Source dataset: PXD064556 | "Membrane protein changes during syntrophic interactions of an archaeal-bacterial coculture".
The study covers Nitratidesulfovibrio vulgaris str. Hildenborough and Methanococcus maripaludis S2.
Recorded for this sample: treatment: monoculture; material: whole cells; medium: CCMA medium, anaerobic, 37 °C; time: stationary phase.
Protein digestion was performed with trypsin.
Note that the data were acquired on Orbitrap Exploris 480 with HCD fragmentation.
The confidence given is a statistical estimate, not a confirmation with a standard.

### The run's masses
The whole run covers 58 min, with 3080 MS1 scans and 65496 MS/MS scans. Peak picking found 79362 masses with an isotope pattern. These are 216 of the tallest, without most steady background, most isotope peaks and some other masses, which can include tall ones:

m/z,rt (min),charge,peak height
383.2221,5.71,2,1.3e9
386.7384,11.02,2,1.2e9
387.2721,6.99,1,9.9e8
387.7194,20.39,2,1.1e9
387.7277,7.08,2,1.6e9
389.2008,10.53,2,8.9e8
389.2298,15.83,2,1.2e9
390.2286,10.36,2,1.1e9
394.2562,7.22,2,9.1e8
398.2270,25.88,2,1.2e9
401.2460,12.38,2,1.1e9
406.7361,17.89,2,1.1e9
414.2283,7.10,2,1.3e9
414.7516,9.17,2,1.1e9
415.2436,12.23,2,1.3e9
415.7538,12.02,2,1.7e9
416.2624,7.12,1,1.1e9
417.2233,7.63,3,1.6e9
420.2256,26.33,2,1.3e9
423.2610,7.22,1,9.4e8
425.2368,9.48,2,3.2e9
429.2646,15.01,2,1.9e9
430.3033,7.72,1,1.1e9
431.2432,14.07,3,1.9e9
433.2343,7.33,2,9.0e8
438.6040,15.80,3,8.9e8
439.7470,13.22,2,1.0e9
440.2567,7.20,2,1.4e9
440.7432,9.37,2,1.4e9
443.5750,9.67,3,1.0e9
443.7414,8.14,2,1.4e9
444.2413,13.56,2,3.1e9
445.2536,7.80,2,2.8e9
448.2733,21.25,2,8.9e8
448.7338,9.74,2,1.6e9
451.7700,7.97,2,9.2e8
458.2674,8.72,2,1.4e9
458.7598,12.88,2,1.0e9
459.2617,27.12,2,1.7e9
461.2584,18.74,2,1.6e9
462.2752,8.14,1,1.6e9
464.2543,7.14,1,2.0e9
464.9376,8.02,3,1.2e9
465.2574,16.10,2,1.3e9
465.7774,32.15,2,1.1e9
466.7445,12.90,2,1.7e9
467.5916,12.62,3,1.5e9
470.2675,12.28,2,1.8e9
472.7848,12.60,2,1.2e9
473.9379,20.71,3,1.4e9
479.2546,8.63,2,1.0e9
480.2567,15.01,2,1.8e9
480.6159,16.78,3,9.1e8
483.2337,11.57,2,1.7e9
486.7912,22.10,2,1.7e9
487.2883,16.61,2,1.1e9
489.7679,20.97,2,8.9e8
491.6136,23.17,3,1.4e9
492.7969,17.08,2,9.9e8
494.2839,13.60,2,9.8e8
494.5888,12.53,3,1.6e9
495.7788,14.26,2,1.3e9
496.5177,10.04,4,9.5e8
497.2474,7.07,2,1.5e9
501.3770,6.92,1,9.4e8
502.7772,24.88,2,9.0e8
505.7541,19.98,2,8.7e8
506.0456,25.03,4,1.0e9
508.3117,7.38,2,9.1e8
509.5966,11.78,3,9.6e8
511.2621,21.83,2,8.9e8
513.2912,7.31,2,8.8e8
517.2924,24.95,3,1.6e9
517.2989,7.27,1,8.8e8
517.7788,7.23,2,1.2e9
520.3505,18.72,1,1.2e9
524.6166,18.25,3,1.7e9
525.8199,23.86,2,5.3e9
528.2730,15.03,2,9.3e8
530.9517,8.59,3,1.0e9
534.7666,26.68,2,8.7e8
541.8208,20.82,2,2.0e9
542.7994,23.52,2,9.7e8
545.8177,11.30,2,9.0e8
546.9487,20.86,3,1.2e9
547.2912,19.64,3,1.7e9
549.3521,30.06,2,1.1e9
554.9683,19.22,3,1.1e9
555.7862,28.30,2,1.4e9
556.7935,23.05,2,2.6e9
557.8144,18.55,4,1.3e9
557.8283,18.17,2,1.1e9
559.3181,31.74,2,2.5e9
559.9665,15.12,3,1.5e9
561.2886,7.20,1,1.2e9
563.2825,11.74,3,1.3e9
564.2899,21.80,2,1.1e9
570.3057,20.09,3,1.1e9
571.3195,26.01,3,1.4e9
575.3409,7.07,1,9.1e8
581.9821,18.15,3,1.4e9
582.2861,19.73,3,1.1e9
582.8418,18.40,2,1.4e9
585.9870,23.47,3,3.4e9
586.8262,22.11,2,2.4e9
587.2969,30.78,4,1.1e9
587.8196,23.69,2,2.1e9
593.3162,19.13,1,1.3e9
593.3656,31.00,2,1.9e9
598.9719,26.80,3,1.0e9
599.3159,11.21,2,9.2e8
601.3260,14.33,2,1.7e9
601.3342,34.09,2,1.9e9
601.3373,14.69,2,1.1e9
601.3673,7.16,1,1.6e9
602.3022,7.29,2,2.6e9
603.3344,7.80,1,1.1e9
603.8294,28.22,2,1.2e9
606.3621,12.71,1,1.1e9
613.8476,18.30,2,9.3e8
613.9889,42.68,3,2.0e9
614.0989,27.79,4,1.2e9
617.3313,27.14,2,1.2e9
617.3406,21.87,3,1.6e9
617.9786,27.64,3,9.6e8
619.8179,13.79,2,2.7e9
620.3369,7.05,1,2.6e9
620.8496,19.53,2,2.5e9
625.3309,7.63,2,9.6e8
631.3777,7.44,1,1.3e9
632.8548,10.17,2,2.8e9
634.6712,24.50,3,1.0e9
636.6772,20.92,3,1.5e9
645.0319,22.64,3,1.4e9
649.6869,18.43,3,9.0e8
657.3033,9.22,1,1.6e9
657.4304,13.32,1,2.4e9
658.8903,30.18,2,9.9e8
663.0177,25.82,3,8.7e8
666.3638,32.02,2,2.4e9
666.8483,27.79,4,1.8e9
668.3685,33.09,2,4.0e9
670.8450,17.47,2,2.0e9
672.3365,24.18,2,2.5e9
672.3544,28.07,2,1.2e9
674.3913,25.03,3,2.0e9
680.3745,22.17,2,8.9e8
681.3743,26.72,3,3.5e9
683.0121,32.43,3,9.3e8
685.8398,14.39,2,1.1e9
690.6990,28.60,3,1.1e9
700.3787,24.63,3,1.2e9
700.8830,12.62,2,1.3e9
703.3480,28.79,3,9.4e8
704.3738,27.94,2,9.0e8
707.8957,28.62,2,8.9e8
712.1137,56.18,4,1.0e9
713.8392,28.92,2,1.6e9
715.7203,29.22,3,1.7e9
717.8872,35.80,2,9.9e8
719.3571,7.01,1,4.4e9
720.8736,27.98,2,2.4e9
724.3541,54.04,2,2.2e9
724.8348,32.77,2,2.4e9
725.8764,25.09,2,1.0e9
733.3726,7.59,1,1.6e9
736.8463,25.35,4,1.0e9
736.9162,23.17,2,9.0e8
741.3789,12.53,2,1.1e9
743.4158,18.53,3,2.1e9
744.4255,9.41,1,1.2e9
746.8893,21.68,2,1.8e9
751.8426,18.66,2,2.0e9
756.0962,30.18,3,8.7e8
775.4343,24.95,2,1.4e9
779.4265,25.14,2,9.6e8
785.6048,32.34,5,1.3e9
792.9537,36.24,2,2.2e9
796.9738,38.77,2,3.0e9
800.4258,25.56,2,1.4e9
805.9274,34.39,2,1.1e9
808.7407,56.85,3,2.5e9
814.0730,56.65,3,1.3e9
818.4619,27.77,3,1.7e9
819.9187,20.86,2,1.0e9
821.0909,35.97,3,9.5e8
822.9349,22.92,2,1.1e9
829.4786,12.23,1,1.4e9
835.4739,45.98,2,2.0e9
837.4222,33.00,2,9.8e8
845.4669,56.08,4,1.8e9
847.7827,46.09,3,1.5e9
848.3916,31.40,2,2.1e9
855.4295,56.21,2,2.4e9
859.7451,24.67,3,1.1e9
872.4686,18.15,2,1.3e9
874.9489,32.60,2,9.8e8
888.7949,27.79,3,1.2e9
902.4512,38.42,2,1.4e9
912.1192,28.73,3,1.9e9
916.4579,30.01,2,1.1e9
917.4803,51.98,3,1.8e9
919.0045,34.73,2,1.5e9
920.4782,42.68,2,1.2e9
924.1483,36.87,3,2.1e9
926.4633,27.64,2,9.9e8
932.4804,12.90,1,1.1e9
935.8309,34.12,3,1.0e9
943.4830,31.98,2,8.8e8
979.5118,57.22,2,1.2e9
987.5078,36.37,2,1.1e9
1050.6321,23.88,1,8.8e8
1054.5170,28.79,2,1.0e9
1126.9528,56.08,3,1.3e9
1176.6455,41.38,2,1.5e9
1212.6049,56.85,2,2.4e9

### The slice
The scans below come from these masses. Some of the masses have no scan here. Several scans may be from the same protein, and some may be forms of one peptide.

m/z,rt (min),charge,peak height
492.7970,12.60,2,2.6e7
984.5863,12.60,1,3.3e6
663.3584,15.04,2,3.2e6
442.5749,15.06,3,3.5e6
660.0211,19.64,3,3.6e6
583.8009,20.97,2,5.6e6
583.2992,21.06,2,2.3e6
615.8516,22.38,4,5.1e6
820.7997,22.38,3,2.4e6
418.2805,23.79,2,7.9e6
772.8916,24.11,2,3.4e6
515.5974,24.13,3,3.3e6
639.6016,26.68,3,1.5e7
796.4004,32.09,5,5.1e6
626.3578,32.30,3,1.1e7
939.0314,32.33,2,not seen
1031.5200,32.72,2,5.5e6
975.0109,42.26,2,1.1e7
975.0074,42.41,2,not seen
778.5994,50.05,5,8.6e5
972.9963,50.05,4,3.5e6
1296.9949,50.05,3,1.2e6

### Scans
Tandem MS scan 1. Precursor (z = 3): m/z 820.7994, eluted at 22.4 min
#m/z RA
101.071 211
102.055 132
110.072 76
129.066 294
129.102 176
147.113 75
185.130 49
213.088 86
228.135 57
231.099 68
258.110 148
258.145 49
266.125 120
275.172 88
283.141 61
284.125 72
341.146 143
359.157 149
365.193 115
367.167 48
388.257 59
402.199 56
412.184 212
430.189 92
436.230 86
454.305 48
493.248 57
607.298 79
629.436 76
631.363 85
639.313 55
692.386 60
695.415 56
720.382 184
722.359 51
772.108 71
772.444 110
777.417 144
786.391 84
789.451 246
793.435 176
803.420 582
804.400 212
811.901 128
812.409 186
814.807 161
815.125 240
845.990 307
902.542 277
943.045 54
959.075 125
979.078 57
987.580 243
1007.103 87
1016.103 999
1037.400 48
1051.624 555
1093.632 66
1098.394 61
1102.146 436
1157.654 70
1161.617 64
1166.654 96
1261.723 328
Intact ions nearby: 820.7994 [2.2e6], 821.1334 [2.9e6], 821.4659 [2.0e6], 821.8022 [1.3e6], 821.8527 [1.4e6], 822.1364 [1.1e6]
ID: GAETAGGLLISTKPEYKDKLIQK
Reliability: 99%
Other contenders: none in contention
Peak labels: 101.071 [a2] | 102.055 [imm. E] | 129.066 [b2] | 129.102 [y1-H2O] | 147.113 [y1] | 213.088 [int ET-H2O] | 228.135 [int GGL] | 231.099 [int ET] | 258.110 [b3] | 258.145 [y2-NH3] | 275.172 [y2] | 341.146 [b4-H2O] | 359.157 [b4] | 388.257 [y3] | 402.199 [a5] | 412.184 [b5-H2O] | 430.189 [b5] | 629.436 [y5] | 631.363 [y10²⁺] | 639.313 [b8-H2O] | 695.415 [y11²⁺] | 786.391 [b16-NH3²⁺] | 789.451 [y13²⁺] | 814.807 [prec-H2O³⁺] | 815.125 [prec-NH3³⁺] | 845.990 [y14²⁺] | 902.542 [y15²⁺] | 959.075 [y16²⁺] | 979.078 [y17-NH3²⁺] | 987.580 [y17²⁺] | 1007.103 [y18-H2O²⁺] | 1016.103 [y18²⁺] | 1051.624 [y19²⁺] | 1093.632 [y20-NH3²⁺] | 1102.146 [y20²⁺] | 1157.654 [b22²⁺] | 1166.654 [y21²⁺] | 1261.723 [y10]

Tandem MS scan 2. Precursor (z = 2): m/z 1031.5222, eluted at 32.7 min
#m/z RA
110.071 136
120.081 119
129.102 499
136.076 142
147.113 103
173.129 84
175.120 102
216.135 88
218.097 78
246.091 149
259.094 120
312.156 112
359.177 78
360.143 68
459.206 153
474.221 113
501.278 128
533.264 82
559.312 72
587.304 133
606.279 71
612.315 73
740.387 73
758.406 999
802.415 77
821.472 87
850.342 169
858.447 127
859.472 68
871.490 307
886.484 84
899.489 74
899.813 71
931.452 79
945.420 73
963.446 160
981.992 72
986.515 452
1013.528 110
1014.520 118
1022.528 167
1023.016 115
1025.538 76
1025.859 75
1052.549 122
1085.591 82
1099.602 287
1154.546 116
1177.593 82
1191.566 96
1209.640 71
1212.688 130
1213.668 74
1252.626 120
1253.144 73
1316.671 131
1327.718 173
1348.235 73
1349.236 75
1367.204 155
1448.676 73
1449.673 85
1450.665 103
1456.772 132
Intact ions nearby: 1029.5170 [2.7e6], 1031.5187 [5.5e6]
ID: VTEEFEDLIDIPKEEQK
Reliability: 99%
Other contenders: none in contention
Peak labels: 120.081 [imm. F] | 129.102 [y1-H2O] | 147.113 [y1] | 173.129 [a2] | 259.094 [int EE] | 312.156 [b3-H2O] | 360.143 [int TEE] | 459.206 [b4] | 533.264 [y4] | 606.279 [b5] | 740.387 [y6-H2O] | 758.406 [y6] | 802.415 [y13²⁺] | 850.342 [b7] | 871.490 [y7] | 931.452 [y15²⁺] | 945.420 [b8-H2O] | 963.446 [b8] | 981.992 [y16²⁺] | 986.515 [y8] | 1022.528 [prec-H2O²⁺] | 1023.016 [prec-NH3²⁺] | 1099.602 [y9] | 1212.688 [y10] | 1327.718 [y11] | 1456.772 [y12]

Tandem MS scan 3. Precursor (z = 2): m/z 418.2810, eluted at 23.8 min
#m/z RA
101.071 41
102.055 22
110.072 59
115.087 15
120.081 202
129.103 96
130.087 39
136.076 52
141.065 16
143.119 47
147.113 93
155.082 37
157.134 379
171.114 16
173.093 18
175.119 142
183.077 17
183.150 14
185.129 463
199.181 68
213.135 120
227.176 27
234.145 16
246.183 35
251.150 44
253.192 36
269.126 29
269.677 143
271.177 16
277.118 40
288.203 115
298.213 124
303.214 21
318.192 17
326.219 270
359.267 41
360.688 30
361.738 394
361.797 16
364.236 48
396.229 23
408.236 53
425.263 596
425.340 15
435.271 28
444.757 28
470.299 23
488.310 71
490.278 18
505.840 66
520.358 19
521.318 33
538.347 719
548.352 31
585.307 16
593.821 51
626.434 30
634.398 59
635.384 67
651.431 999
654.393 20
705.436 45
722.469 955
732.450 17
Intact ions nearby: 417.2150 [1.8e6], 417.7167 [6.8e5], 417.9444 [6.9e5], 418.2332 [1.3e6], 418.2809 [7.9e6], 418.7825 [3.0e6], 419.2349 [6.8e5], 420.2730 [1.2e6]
ID: IALLHLR
Reliability: 50%
Other contenders: IALIHLR (confidence 50%)
The sequence fits with Ile and with Leu.
Peak labels (best match): 110.072 [imm. H] | 157.134 [a2] | 175.119 [y1] | 185.129 [b2] | 199.181 [int LL-CO] | 227.176 [int LL] | 251.150 [int LH] | 269.677 [y4²⁺] | 271.177 [y2-NH3] | 288.203 [y2] | 298.213 [b3] | 326.219 [y5²⁺] | 361.738 [y6²⁺] | 364.236 [int LLH] | 408.236 [y3-NH3] | 425.263 [y3] | 435.271 [int ALLH] | 520.358 [a5] | 521.318 [y4-NH3] | 538.347 [y4] | 548.352 [b5] | 634.398 [y5-NH3] | 651.431 [y5] | 705.436 [y6-NH3] | 722.469 [y6]

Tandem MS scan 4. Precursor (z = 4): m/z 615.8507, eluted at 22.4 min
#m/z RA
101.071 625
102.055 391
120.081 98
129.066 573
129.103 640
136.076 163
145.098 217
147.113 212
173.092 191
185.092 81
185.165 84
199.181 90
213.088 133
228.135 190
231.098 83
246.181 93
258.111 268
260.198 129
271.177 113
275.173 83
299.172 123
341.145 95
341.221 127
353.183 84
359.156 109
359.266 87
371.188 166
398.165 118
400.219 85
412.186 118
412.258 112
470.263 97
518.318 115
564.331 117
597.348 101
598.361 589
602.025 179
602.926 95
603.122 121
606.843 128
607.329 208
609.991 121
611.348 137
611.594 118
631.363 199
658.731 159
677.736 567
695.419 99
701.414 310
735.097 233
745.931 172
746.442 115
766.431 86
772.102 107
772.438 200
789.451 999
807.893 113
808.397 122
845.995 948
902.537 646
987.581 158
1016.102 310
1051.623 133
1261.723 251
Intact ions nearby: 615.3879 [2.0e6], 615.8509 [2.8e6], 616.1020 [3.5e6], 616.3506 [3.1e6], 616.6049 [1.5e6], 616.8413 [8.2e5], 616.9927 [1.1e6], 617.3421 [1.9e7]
The same neutral mass as scan 1, at another charge and at about the same time. Recurring here: that scan's y10²⁺, y11²⁺, y13²⁺, y14²⁺, y15²⁺, y17²⁺, y18²⁺ and y19²⁺.
ID: GAETAGGLLISTKPEYKDKLIQK
Reliability: 99%
Other contenders: none in contention
Peak labels: 101.071 [a2] | 102.055 [imm. E] | 129.066 [b2] | 129.103 [y1-H2O] | 136.076 [imm. Y] | 145.098 [int TA-CO] | 147.113 [y1] | 173.092 [int TA] | 213.088 [int ET-H2O] | 228.135 [int GGL] | 231.098 [int ET] | 258.111 [b3] | 275.173 [y2] | 299.172 [int AGGL] | 341.145 [b4-H2O] | 341.221 [int GGLL] | 359.156 [b4] | 412.186 [b5-H2O] | 518.318 [y8²⁺] | 564.331 [y14³⁺] | 602.025 [y15³⁺] | 611.348 [prec-H2O⁴⁺] | 611.594 [prec-NH3⁴⁺] | 631.363 [y10²⁺] | 658.731 [y17³⁺] | 677.736 [y18³⁺] | 695.419 [y11²⁺] | 701.414 [y19³⁺] | 735.097 [y20³⁺] | 745.931 [y12²⁺] | 772.102 [b22³⁺] | 772.438 [b22³⁺ 13C] | 789.451 [y13²⁺] | 845.995 [y14²⁺] | 902.537 [y15²⁺] | 987.581 [y17²⁺] | 1016.102 [y18²⁺] | 1051.623 [y19²⁺] | 1261.723 [y10]

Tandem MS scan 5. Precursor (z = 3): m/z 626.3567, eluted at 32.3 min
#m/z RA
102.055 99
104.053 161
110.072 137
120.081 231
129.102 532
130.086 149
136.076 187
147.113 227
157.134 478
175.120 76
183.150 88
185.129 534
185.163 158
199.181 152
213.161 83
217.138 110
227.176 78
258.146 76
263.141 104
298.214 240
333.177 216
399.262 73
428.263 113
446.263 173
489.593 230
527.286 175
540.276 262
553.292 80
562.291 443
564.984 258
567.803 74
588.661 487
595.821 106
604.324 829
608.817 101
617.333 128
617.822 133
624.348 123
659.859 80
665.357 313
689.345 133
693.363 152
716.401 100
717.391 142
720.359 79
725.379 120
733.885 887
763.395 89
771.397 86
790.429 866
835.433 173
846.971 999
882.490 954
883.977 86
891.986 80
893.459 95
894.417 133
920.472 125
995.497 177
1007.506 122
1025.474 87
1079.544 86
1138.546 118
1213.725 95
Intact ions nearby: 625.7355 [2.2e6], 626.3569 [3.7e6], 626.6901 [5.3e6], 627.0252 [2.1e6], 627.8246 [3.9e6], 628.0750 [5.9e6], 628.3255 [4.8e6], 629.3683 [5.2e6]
ID: IALLHLRELENELGEK
Reliability: 50%
Other contenders: IALIHLRELENELGEK (confidence 50%)
The sequence fits with Ile and with Leu.
Peak labels (best match): 102.055 [imm. E] | 110.072 [imm. H] | 129.102 [y1-H2O] | 130.086 [y1-NH3] | 147.113 [y1] | 157.134 [a2] | 185.129 [b2] | 199.181 [int LL-CO] | 227.176 [int LL] | 258.146 [y2-H2O] | 298.214 [b3] | 333.177 [y3] | 446.263 [y4] | 527.286 [y13³⁺] | 564.984 [y14³⁺] | 588.661 [y15³⁺] | 608.817 [y10²⁺] | 665.357 [y11²⁺] | 689.345 [y6] | 716.401 [b12²⁺] | 725.379 [y12-NH3²⁺] | 733.885 [y12²⁺] | 790.429 [y13²⁺] | 846.971 [y14²⁺] | 882.490 [y15²⁺]

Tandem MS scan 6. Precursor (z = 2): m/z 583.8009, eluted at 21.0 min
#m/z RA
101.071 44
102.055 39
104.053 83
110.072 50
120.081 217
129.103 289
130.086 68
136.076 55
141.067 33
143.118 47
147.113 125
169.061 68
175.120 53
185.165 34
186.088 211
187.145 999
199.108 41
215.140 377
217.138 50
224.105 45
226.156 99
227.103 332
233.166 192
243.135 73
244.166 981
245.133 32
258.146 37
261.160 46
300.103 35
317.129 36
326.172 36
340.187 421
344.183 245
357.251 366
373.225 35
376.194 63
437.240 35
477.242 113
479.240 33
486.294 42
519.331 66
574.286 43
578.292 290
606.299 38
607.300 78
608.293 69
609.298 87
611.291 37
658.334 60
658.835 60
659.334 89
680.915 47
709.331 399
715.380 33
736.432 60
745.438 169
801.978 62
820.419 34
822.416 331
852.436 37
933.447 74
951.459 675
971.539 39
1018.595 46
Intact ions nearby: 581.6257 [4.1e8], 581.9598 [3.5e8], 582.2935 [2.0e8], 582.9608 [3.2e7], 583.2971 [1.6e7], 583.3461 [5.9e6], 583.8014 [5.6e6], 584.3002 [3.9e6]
ID: TIELMTTSNR with an M+1 precursor
Reliability: 99%
Other contenders: none in contention
Peak labels: 102.055 [imm. E] | 104.053 [imm. M] | 175.120 [y1] | 187.145 [a2] | 215.140 [b2] | 217.138 [int LM-CO] | 243.135 [int IE] | 245.133 [int LM] | 326.172 [b3-H2O] | 344.183 [b3] | 376.194 [y3] | 477.242 [y4] | 578.292 [y5] | 709.331 [y6] | 822.416 [y7] | 933.447 [y8-H2O] | 951.459 [y8]

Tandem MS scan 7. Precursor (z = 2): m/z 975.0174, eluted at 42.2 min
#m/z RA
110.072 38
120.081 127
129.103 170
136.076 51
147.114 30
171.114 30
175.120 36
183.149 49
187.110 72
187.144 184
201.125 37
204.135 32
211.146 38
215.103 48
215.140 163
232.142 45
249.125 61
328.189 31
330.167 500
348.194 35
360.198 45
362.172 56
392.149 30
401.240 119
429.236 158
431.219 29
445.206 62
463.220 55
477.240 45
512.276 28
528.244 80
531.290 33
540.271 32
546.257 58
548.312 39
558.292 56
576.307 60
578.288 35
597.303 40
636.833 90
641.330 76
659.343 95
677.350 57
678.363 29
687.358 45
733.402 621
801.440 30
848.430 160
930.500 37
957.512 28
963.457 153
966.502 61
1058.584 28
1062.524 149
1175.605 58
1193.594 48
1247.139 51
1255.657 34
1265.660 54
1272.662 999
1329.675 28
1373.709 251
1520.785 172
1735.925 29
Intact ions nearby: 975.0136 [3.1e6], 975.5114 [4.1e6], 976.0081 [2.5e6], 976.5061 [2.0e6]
ID: TIDVFTPIVDDPYLQGR
Reliability: 90%
Other contenders: none in contention
Peak labels: 120.081 [imm. F] | 136.076 [imm. Y] | 175.120 [y1] | 183.149 [int PI-CO] | 187.110 [int DV-CO] | 187.144 [a2] | 211.146 [int PI] | 215.103 [int DV] | 215.140 [b2] | 232.142 [y2] | 249.125 [int FT] | 328.189 [int IDV] | 330.167 [b3] | 348.194 [int VFT] | 360.198 [y3] | 362.172 [int DVF] | 401.240 [a4] | 429.236 [b4] | 463.220 [int DVFT] | 540.271 [int PIVDD] | 548.312 [a5] | 558.292 [b5-H2O] | 576.307 [b5] | 636.833 [y11²⁺] | 659.343 [b6-H2O] | 677.350 [b6] | 687.358 [y12²⁺] | 733.402 [y6] | 848.430 [y7] | 963.457 [y8] | 966.502 [prec-NH3²⁺] | 1062.524 [y9] | 1175.605 [y10] | 1272.662 [y11] | 1373.709 [y12] | 1520.785 [y13]

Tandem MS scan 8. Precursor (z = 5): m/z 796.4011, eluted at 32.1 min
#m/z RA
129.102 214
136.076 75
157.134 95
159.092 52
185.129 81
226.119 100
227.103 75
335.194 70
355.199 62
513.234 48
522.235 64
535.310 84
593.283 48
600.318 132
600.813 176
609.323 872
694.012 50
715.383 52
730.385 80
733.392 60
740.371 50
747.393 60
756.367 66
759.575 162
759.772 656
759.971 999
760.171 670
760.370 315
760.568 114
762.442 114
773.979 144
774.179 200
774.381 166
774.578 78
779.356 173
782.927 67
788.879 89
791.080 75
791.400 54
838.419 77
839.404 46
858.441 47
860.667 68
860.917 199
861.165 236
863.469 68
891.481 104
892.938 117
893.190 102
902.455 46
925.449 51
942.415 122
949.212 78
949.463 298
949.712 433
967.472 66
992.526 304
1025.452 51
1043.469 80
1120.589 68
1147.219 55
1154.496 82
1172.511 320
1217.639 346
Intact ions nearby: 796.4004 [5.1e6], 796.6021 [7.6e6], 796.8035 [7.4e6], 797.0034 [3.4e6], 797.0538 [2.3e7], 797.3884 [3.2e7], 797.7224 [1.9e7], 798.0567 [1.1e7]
ID: unidentified
Some peaks fit a peptide that may have been co-isolated: MKFDAWYTEPQTENLSLSTK (3+), giving 335.194 [y3] | 522.235 [b4] | 535.310 [y5] | 779.356 [b6] | 891.481 [y8] | 942.415 [b7] | 992.526 [y9] | 1043.469 [b8] | 1120.589 [y10] | 1172.511 [b9] | 1217.639 [y11]

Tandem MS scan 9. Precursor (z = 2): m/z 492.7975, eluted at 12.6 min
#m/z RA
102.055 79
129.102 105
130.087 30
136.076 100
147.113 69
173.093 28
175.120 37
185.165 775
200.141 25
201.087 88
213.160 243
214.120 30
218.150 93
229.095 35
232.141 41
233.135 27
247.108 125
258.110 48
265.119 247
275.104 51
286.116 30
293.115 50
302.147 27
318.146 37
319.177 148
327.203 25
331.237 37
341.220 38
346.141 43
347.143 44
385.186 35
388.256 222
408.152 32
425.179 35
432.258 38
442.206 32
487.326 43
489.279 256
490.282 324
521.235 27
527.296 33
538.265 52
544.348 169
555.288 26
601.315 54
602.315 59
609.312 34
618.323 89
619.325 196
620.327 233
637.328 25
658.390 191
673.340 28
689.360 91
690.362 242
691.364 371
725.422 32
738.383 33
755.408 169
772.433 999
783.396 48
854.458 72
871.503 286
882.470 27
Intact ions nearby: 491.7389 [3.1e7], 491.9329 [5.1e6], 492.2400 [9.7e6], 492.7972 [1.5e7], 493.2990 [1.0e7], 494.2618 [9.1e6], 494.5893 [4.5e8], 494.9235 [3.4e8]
ID: IVNNGVGIAK
Reliability: 99%
Other contenders: none in contention
Peak labels: 129.102 [y1-H2O] | 130.087 [y1-NH3] | 147.113 [y1] | 185.165 [a2] | 200.141 [y2-H2O] | 213.160 [b2] | 214.120 [int VN] | 218.150 [y2] | 229.095 [int NN] | 286.116 [int NNG] | 327.203 [b3] | 331.237 [y3] | 341.220 [int VGIA] | 385.186 [int VNNG] | 388.256 [y4] | 487.326 [y5] | 544.348 [y6] | 637.328 [b7-NH3] | 658.390 [y7] | 755.408 [y8-NH3] | 772.433 [y8] | 871.503 [y9]
Likely also present: EYAEGISGR (2+), giving 175.120 [y1] | 232.141 [y2] | 293.115 [b2] | 432.258 [y4] | 489.279 [y5] | 618.323 [y6] | 689.360 [y7]

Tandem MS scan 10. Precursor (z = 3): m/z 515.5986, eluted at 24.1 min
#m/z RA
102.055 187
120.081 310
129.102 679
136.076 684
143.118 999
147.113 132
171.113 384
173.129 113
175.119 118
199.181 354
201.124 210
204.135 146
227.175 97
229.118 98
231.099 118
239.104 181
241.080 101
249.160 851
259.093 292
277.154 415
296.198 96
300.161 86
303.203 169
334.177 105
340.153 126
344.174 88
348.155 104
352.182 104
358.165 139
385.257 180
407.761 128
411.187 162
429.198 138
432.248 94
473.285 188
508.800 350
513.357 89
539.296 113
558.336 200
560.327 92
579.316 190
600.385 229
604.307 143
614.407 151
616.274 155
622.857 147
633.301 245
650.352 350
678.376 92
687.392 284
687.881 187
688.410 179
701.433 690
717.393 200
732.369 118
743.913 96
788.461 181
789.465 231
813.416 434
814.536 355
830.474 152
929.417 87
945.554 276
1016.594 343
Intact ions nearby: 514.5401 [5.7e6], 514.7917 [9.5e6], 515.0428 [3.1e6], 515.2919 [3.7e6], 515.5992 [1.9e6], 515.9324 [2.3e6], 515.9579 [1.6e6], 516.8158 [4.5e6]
ID: FKENNVYAFEVGK
Reliability: 99%
Other contenders: none in contention
Peak labels: 102.055 [imm. E] | 120.081 [imm. F] | 129.102 [y1-H2O] | 136.076 [imm. Y] | 147.113 [y1] | 204.135 [y2] | 303.203 [y3] | 334.177 [int VYA] | 348.155 [int AFE] | 432.248 [y4] | 579.316 [y5] | 616.274 [b5-NH3] | 633.301 [b5] | 650.352 [y6] | 732.369 [b6] | 813.416 [y7]
Likely also present: AVEEVAMISTKPLR (3+), giving 171.113 [b2] | 175.119 [y1] | 385.257 [y3] | 429.198 [b4] | 701.433 [y6] | 945.554 [y8] | 1016.594 [y9]

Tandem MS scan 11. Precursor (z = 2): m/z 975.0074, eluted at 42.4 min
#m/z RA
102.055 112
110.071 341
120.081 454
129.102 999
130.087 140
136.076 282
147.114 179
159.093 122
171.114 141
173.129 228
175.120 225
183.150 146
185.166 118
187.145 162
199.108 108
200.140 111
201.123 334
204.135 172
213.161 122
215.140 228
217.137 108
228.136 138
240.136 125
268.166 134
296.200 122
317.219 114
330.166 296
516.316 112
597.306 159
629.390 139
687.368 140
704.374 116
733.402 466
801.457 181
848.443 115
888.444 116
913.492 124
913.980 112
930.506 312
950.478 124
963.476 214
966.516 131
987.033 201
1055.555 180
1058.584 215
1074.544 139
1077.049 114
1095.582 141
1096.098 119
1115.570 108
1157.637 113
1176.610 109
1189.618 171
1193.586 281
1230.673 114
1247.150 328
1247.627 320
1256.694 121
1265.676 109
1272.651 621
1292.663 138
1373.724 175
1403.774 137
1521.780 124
Same precursor as scan 7 and at about the same time. Shared peaks include scan 7's b3, y1, y6, y7, y8, y11, y12 and y12²⁺.
ID: TIDVFTPIVDDPYLQGR
Reliability: 90%
Other contenders: none in contention
Peak labels: 120.081 [imm. F] | 136.076 [imm. Y] | 175.120 [y1] | 187.145 [a2] | 215.140 [b2] | 330.166 [b3] | 687.368 [y12²⁺] | 733.402 [y6] | 848.443 [y7] | 963.476 [y8] | 966.516 [prec-NH3²⁺] | 1272.651 [y11] | 1373.724 [y12]

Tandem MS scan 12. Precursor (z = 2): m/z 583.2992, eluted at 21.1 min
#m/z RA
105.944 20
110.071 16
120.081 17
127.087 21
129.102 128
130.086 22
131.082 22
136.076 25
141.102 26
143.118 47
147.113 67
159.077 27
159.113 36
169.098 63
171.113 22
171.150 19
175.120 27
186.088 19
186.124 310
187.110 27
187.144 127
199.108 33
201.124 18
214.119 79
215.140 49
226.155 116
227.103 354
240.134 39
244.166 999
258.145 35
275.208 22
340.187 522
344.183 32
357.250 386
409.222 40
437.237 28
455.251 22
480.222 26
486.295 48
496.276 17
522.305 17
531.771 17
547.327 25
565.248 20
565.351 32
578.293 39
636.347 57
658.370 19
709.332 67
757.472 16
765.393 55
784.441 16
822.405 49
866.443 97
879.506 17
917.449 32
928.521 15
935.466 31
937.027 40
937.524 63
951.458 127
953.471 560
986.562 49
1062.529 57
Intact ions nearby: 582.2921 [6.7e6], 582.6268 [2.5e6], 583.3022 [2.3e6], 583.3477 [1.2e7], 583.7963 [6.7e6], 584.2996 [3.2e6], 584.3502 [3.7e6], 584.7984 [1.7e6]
ID: TIELMTTSNR
Reliability: 90%
Other contenders: none in contention
Peak labels: 175.120 [y1] | 187.144 [a2] | 215.140 [b2] | 344.183 [b3] | 578.293 [y5] | 709.332 [y6] | 951.458 [y8]

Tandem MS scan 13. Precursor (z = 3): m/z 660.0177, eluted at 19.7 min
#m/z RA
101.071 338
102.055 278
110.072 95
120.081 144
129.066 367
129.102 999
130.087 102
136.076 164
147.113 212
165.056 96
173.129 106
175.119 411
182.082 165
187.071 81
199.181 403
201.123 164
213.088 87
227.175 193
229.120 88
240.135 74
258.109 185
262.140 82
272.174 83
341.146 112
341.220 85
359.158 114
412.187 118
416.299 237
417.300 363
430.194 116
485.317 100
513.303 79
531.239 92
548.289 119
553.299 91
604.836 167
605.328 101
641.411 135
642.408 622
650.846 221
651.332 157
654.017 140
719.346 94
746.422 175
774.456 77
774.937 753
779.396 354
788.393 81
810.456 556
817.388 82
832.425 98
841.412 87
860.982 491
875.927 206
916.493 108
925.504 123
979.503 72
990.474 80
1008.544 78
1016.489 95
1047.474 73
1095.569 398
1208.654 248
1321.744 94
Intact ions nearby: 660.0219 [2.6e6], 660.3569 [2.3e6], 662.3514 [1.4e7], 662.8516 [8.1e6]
Against scan 4, the neutral mass is about 482.34 Da lighter. Recurring here: that scan's b2, b3, b4 and y1. Shifted by that mass, divided by the ion's charge: scan 4's y10 to 779.396 (y6 here), y13²⁺ to 548.289 (y9²⁺ here), y14²⁺ to 604.836 (y10²⁺ here), y17²⁺ to 746.422 (y13²⁺ here), y18²⁺ to 774.937 (y14²⁺ here).
ID: GAETAGGLLISTKPEYKDK
Reliability: 90%
Other contenders: none in contention
Peak labels: 101.071 [a2] | 102.055 [imm. E] | 129.066 [b2] | 129.102 [y1-H2O] | 130.087 [y1-NH3] | 136.076 [imm. Y] | 147.113 [y1] | 173.129 [int IS-CO] | 199.181 [int LL-CO] | 201.123 [int IS] | 227.175 [int LL] | 258.109 [b3] | 262.140 [y2] | 341.146 [b4-H2O] | 341.220 [int GGLL] | 359.158 [b4] | 412.187 [b5-H2O] | 430.194 [b5] | 548.289 [y9²⁺] | 553.299 [y4] | 604.836 [y10²⁺] | 654.017 [prec-H2O³⁺] | 746.422 [y13²⁺] | 774.937 [y14²⁺] | 779.396 [y6] | 810.456 [y15²⁺] | 860.982 [y16²⁺] | 925.504 [y17²⁺] | 1008.544 [y8] | 1095.569 [y9] | 1208.654 [y10] | 1321.744 [y11]

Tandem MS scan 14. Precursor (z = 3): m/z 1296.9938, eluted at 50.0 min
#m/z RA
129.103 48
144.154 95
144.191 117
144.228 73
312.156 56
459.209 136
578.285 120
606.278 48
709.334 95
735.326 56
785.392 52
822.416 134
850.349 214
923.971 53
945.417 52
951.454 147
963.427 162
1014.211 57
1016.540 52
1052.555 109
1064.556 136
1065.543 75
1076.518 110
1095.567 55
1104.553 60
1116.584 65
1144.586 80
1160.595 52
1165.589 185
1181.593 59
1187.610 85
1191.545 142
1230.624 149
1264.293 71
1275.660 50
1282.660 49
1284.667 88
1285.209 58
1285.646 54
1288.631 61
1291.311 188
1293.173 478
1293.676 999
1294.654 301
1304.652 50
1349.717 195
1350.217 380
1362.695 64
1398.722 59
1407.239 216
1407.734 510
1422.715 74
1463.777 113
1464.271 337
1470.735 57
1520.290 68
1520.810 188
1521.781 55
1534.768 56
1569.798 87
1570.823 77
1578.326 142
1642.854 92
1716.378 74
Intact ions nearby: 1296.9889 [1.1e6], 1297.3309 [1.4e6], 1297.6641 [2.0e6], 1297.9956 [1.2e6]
Compared with scan 2, this peptide measures about 1826.93 Da heavier. The peaks in common include scan 2's b4, b5, b7 and b8.
ID: VTEEFEDLIDIPKEEQKYIFEKTIELMTTSNR
Reliability: 99%
Other contenders: none in contention
Peak labels: 312.156 [b3-H2O] | 459.209 [b4] | 578.285 [y5] | 606.278 [b5] | 709.334 [y6] | 735.326 [b6] | 785.392 [y13²⁺] | 822.416 [y7] | 850.349 [b7] | 945.417 [b8-H2O] | 951.454 [y8] | 963.427 [b8] | 1064.556 [y9] | 1076.518 [b9] | 1160.595 [b19²⁺] | 1165.589 [y10] | 1191.545 [b10] | 1275.660 [y11-H2O] | 1284.667 [y21-NH3²⁺] | 1291.311 [prec-NH3³⁺] | 1293.173 [y21²⁺] | 1293.676 [y11] | 1349.717 [y22²⁺] | 1350.217 [y22²⁺ 13C] | 1362.695 [b22²⁺] | 1398.722 [y23-NH3²⁺] | 1407.239 [y23²⁺] | 1407.734 [y23²⁺ 13C] | 1422.715 [y12] | 1463.777 [y24²⁺] | 1464.271 [y24²⁺ 13C] | 1520.290 [y25²⁺] | 1569.798 [y13]

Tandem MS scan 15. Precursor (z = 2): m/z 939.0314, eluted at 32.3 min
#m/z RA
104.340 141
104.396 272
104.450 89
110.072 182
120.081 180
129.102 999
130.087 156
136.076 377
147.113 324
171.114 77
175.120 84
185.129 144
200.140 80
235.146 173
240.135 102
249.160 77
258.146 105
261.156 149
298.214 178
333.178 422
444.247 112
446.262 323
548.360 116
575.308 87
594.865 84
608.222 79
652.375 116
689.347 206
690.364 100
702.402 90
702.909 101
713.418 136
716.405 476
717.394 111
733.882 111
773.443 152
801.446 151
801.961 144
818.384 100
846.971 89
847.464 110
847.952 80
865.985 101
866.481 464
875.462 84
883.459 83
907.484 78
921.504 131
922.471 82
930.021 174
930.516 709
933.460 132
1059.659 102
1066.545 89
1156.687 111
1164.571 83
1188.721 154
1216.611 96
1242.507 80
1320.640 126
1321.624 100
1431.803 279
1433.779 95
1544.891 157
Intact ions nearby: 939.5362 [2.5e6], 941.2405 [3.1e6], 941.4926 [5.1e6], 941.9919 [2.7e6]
ID: IALLHLRELENELGEK
Reliability: 50%
Other contenders: IALIHLRELENELGEK (confidence 50%)
The sequence fits with Ile and with Leu.
Peak labels (best match): 110.072 [imm. H] | 129.102 [y1-H2O] | 130.087 [y1-NH3] | 147.113 [y1] | 171.114 [int LG] | 185.129 [b2] | 258.146 [y2-H2O] | 298.214 [b3] | 333.178 [y3] | 446.262 [y4] | 548.360 [b5] | 575.308 [y5] | 594.865 [b10²⁺] | 689.347 [y6] | 716.405 [b12²⁺] | 733.882 [y12²⁺] | 801.446 [b14²⁺] | 818.384 [y7] | 846.971 [y14²⁺] | 865.985 [b15²⁺] | 930.021 [prec-H2O²⁺] | 930.516 [prec-NH3²⁺] | 1059.659 [b9] | 1188.721 [b10] | 1216.611 [y10] | 1431.803 [b12] | 1544.891 [b13]

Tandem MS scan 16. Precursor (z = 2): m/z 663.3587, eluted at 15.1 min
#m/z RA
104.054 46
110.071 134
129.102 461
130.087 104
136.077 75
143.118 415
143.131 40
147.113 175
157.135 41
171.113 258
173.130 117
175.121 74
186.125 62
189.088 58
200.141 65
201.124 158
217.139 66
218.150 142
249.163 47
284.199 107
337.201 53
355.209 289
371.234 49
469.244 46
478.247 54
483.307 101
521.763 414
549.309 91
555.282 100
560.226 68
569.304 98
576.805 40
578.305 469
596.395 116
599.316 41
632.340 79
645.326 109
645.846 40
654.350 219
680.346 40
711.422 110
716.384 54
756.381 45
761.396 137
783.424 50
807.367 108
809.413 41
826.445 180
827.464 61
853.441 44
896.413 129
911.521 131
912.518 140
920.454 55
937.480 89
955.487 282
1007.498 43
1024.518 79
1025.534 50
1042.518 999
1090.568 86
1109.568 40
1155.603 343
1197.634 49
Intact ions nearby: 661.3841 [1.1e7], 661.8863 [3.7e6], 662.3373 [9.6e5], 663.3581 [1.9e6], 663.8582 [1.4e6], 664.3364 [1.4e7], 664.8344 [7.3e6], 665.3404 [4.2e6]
ID: GIISEDDLKHAK
Reliability: 99%
Other contenders: none in contention
Peak labels: 110.071 [imm. H] | 129.102 [y1-H2O] | 130.087 [y1-NH3] | 143.118 [a2] | 147.113 [y1] | 171.113 [b2] | 200.141 [y2-H2O] | 201.124 [y2-NH3] | 218.150 [y2] | 284.199 [b3] | 337.201 [y3-H2O] | 355.209 [y3] | 371.234 [b4] | 469.244 [y8-H2O²⁺] | 478.247 [y8²⁺] | 483.307 [y4] | 521.763 [y9²⁺] | 569.304 [y10-H2O²⁺] | 578.305 [y10²⁺] | 596.395 [y5] | 654.350 [prec-H2O²⁺] | 711.422 [y6] | 809.413 [y7-NH3] | 826.445 [y7] | 937.480 [y8-H2O] | 955.487 [y8] | 1024.518 [y9-H2O] | 1042.518 [y9] | 1155.603 [y10]

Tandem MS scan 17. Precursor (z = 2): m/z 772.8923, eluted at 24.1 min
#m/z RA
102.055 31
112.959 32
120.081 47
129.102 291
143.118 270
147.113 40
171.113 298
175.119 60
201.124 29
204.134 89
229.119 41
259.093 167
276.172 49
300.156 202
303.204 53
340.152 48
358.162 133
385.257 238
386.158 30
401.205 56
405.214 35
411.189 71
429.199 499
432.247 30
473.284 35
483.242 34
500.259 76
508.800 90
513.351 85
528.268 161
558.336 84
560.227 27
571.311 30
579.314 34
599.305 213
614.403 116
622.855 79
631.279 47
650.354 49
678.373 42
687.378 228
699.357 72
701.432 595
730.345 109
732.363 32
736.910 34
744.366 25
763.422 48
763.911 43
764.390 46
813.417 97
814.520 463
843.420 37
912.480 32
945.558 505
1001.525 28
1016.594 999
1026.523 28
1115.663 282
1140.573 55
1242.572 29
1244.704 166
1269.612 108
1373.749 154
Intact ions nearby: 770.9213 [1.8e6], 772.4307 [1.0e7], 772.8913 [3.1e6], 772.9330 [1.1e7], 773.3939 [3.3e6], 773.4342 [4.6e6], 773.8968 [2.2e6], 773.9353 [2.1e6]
The same neutral mass as scan 10, at another charge and at about the same time. The peaks in common include that scan's b6, y1, y2, y3, y4, y5, y6 and y7.
ID: FKENNVYAFEVGK
Reliability: 90%
Other contenders: none in contention
Peak labels: 102.055 [imm. E] | 120.081 [imm. F] | 129.102 [y1-H2O] | 147.113 [y1] | 204.134 [y2] | 276.172 [b2] | 303.204 [y3] | 405.214 [b3] | 432.247 [y4] | 579.314 [y5] | 650.354 [y6] | 699.357 [y12²⁺] | 732.363 [b6] | 813.417 [y7] | 912.480 [y8] | 1026.523 [y9] | 1140.573 [y10] | 1242.572 [b10] | 1269.612 [y11]
Likely also present: AVEEVAMISTKPLR (2+), giving 171.113 [b2] | 175.119 [y1] | 300.156 [b3] | 385.257 [y3] | 429.199 [b4] | 513.351 [y4] | 528.268 [b5] | 599.305 [b6] | 614.403 [y5] | 701.432 [y6] | 730.345 [b7] | 814.520 [y7] | 945.558 [y8] | 1016.594 [y9] | 1115.663 [y10] | 1244.704 [y11] | 1373.749 [y12]

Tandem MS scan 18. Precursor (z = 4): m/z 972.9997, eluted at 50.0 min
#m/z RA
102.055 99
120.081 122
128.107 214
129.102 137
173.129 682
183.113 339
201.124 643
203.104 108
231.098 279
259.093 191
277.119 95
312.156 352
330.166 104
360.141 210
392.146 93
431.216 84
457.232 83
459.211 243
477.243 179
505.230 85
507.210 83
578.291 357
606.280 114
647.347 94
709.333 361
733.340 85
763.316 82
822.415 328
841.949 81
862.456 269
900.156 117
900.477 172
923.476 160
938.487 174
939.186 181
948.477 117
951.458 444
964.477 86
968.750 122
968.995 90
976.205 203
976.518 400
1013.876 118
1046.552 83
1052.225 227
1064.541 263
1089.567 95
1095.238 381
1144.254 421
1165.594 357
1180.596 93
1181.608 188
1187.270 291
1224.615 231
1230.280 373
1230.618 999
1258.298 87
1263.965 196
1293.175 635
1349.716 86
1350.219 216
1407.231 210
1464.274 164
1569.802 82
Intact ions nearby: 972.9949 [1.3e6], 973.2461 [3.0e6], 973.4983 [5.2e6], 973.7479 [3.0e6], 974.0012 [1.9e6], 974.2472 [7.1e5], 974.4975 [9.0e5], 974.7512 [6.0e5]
Same neutral mass as scan 14, in a different charge state and at about the same time. Recurring here: scan 14's y7, y8, y9, y10, y13, y21²⁺, y22²⁺ and y23²⁺.
ID: VTEEFEDLIDIPKEEQKYIFEKTIELMTTSNR
Reliability: 99%
Other contenders: none in contention
Peak labels: 102.055 [imm. E] | 120.081 [imm. F] | 173.129 [a2] | 183.113 [b2-H2O] | 201.124 [b2] | 203.104 [int TT] | 231.098 [int TE] | 259.093 [int EE] | 277.119 [int EF] | 312.156 [b3-H2O] | 330.166 [b3] | 360.141 [int TEE] | 392.146 [int FED] | 431.216 [a4] | 457.232 [int DLID] | 459.211 [b4] | 477.243 [y4] | 505.230 [int FEDL] | 507.210 [int TEEF] | 578.291 [y5] | 606.280 [b5] | 647.347 [y11²⁺] | 709.333 [y6] | 822.415 [y7] | 841.949 [y14²⁺] | 862.456 [y21³⁺] | 923.476 [y15²⁺] | 938.487 [y23³⁺] | 951.458 [y8] | 1013.876 [y25³⁺] | 1052.225 [y26³⁺] | 1064.541 [y9] | 1095.238 [y27³⁺] | 1144.254 [y28³⁺] | 1165.594 [y10] | 1180.596 [y19²⁺] | 1187.270 [y29³⁺] | 1230.280 [y30³⁺] | 1230.618 [y30³⁺ 13C] | 1263.965 [y31³⁺] | 1293.175 [y21²⁺] | 1349.716 [y22²⁺] | 1350.219 [y22²⁺ 13C] | 1407.231 [y23²⁺] | 1569.802 [y13]

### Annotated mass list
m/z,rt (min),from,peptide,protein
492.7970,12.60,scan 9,IVNNGVGIAK,selD
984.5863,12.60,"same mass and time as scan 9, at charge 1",IVNNGVGIAK,selD
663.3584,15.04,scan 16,GIISEDDLKHAK,selD
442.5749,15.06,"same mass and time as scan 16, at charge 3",GIISEDDLKHAK,selD
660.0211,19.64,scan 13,GAETAGGLLISTKPEYKDK,selD
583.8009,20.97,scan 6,TIELMTTSNR with an M+1 precursor,selD
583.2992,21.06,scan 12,TIELMTTSNR,selD
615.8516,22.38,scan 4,GAETAGGLLISTKPEYKDKLIQK,selD
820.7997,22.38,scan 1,GAETAGGLLISTKPEYKDKLIQK,selD
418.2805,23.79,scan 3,IALLHLR (I or L uncertain),selD
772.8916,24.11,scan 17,FKENNVYAFEVGK,selD
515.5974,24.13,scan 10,FKENNVYAFEVGK,selD
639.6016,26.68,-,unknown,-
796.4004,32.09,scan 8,unknown,-
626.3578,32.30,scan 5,IALLHLRELENELGEK (I or L uncertain),selD
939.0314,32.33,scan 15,IALLHLRELENELGEK (I or L uncertain),selD
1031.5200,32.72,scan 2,VTEEFEDLIDIPKEEQK,selD
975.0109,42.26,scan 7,TIDVFTPIVDDPYLQGR,selD
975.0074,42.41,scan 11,TIDVFTPIVDDPYLQGR,selD
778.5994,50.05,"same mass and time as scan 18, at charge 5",VTEEFEDLIDIPKEEQKYIFEKTIELMTTSNR,selD
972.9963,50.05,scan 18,VTEEFEDLIDIPKEEQKYIFEKTIELMTTSNR,selD
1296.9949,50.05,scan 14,VTEEFEDLIDIPKEEQKYIFEKTIELMTTSNR,selD

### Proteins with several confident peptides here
- Scans 1, 2, 3, 4, 5, 6, 7, 9, 10, 11, 12, 13, 14, 15, 16, 17 and 18: 11 peptides of Selenide, water dikinase (selD, P60820). These scans cover residues 22-33, 53-69, 178-225 and 280-325 of its 335 residues.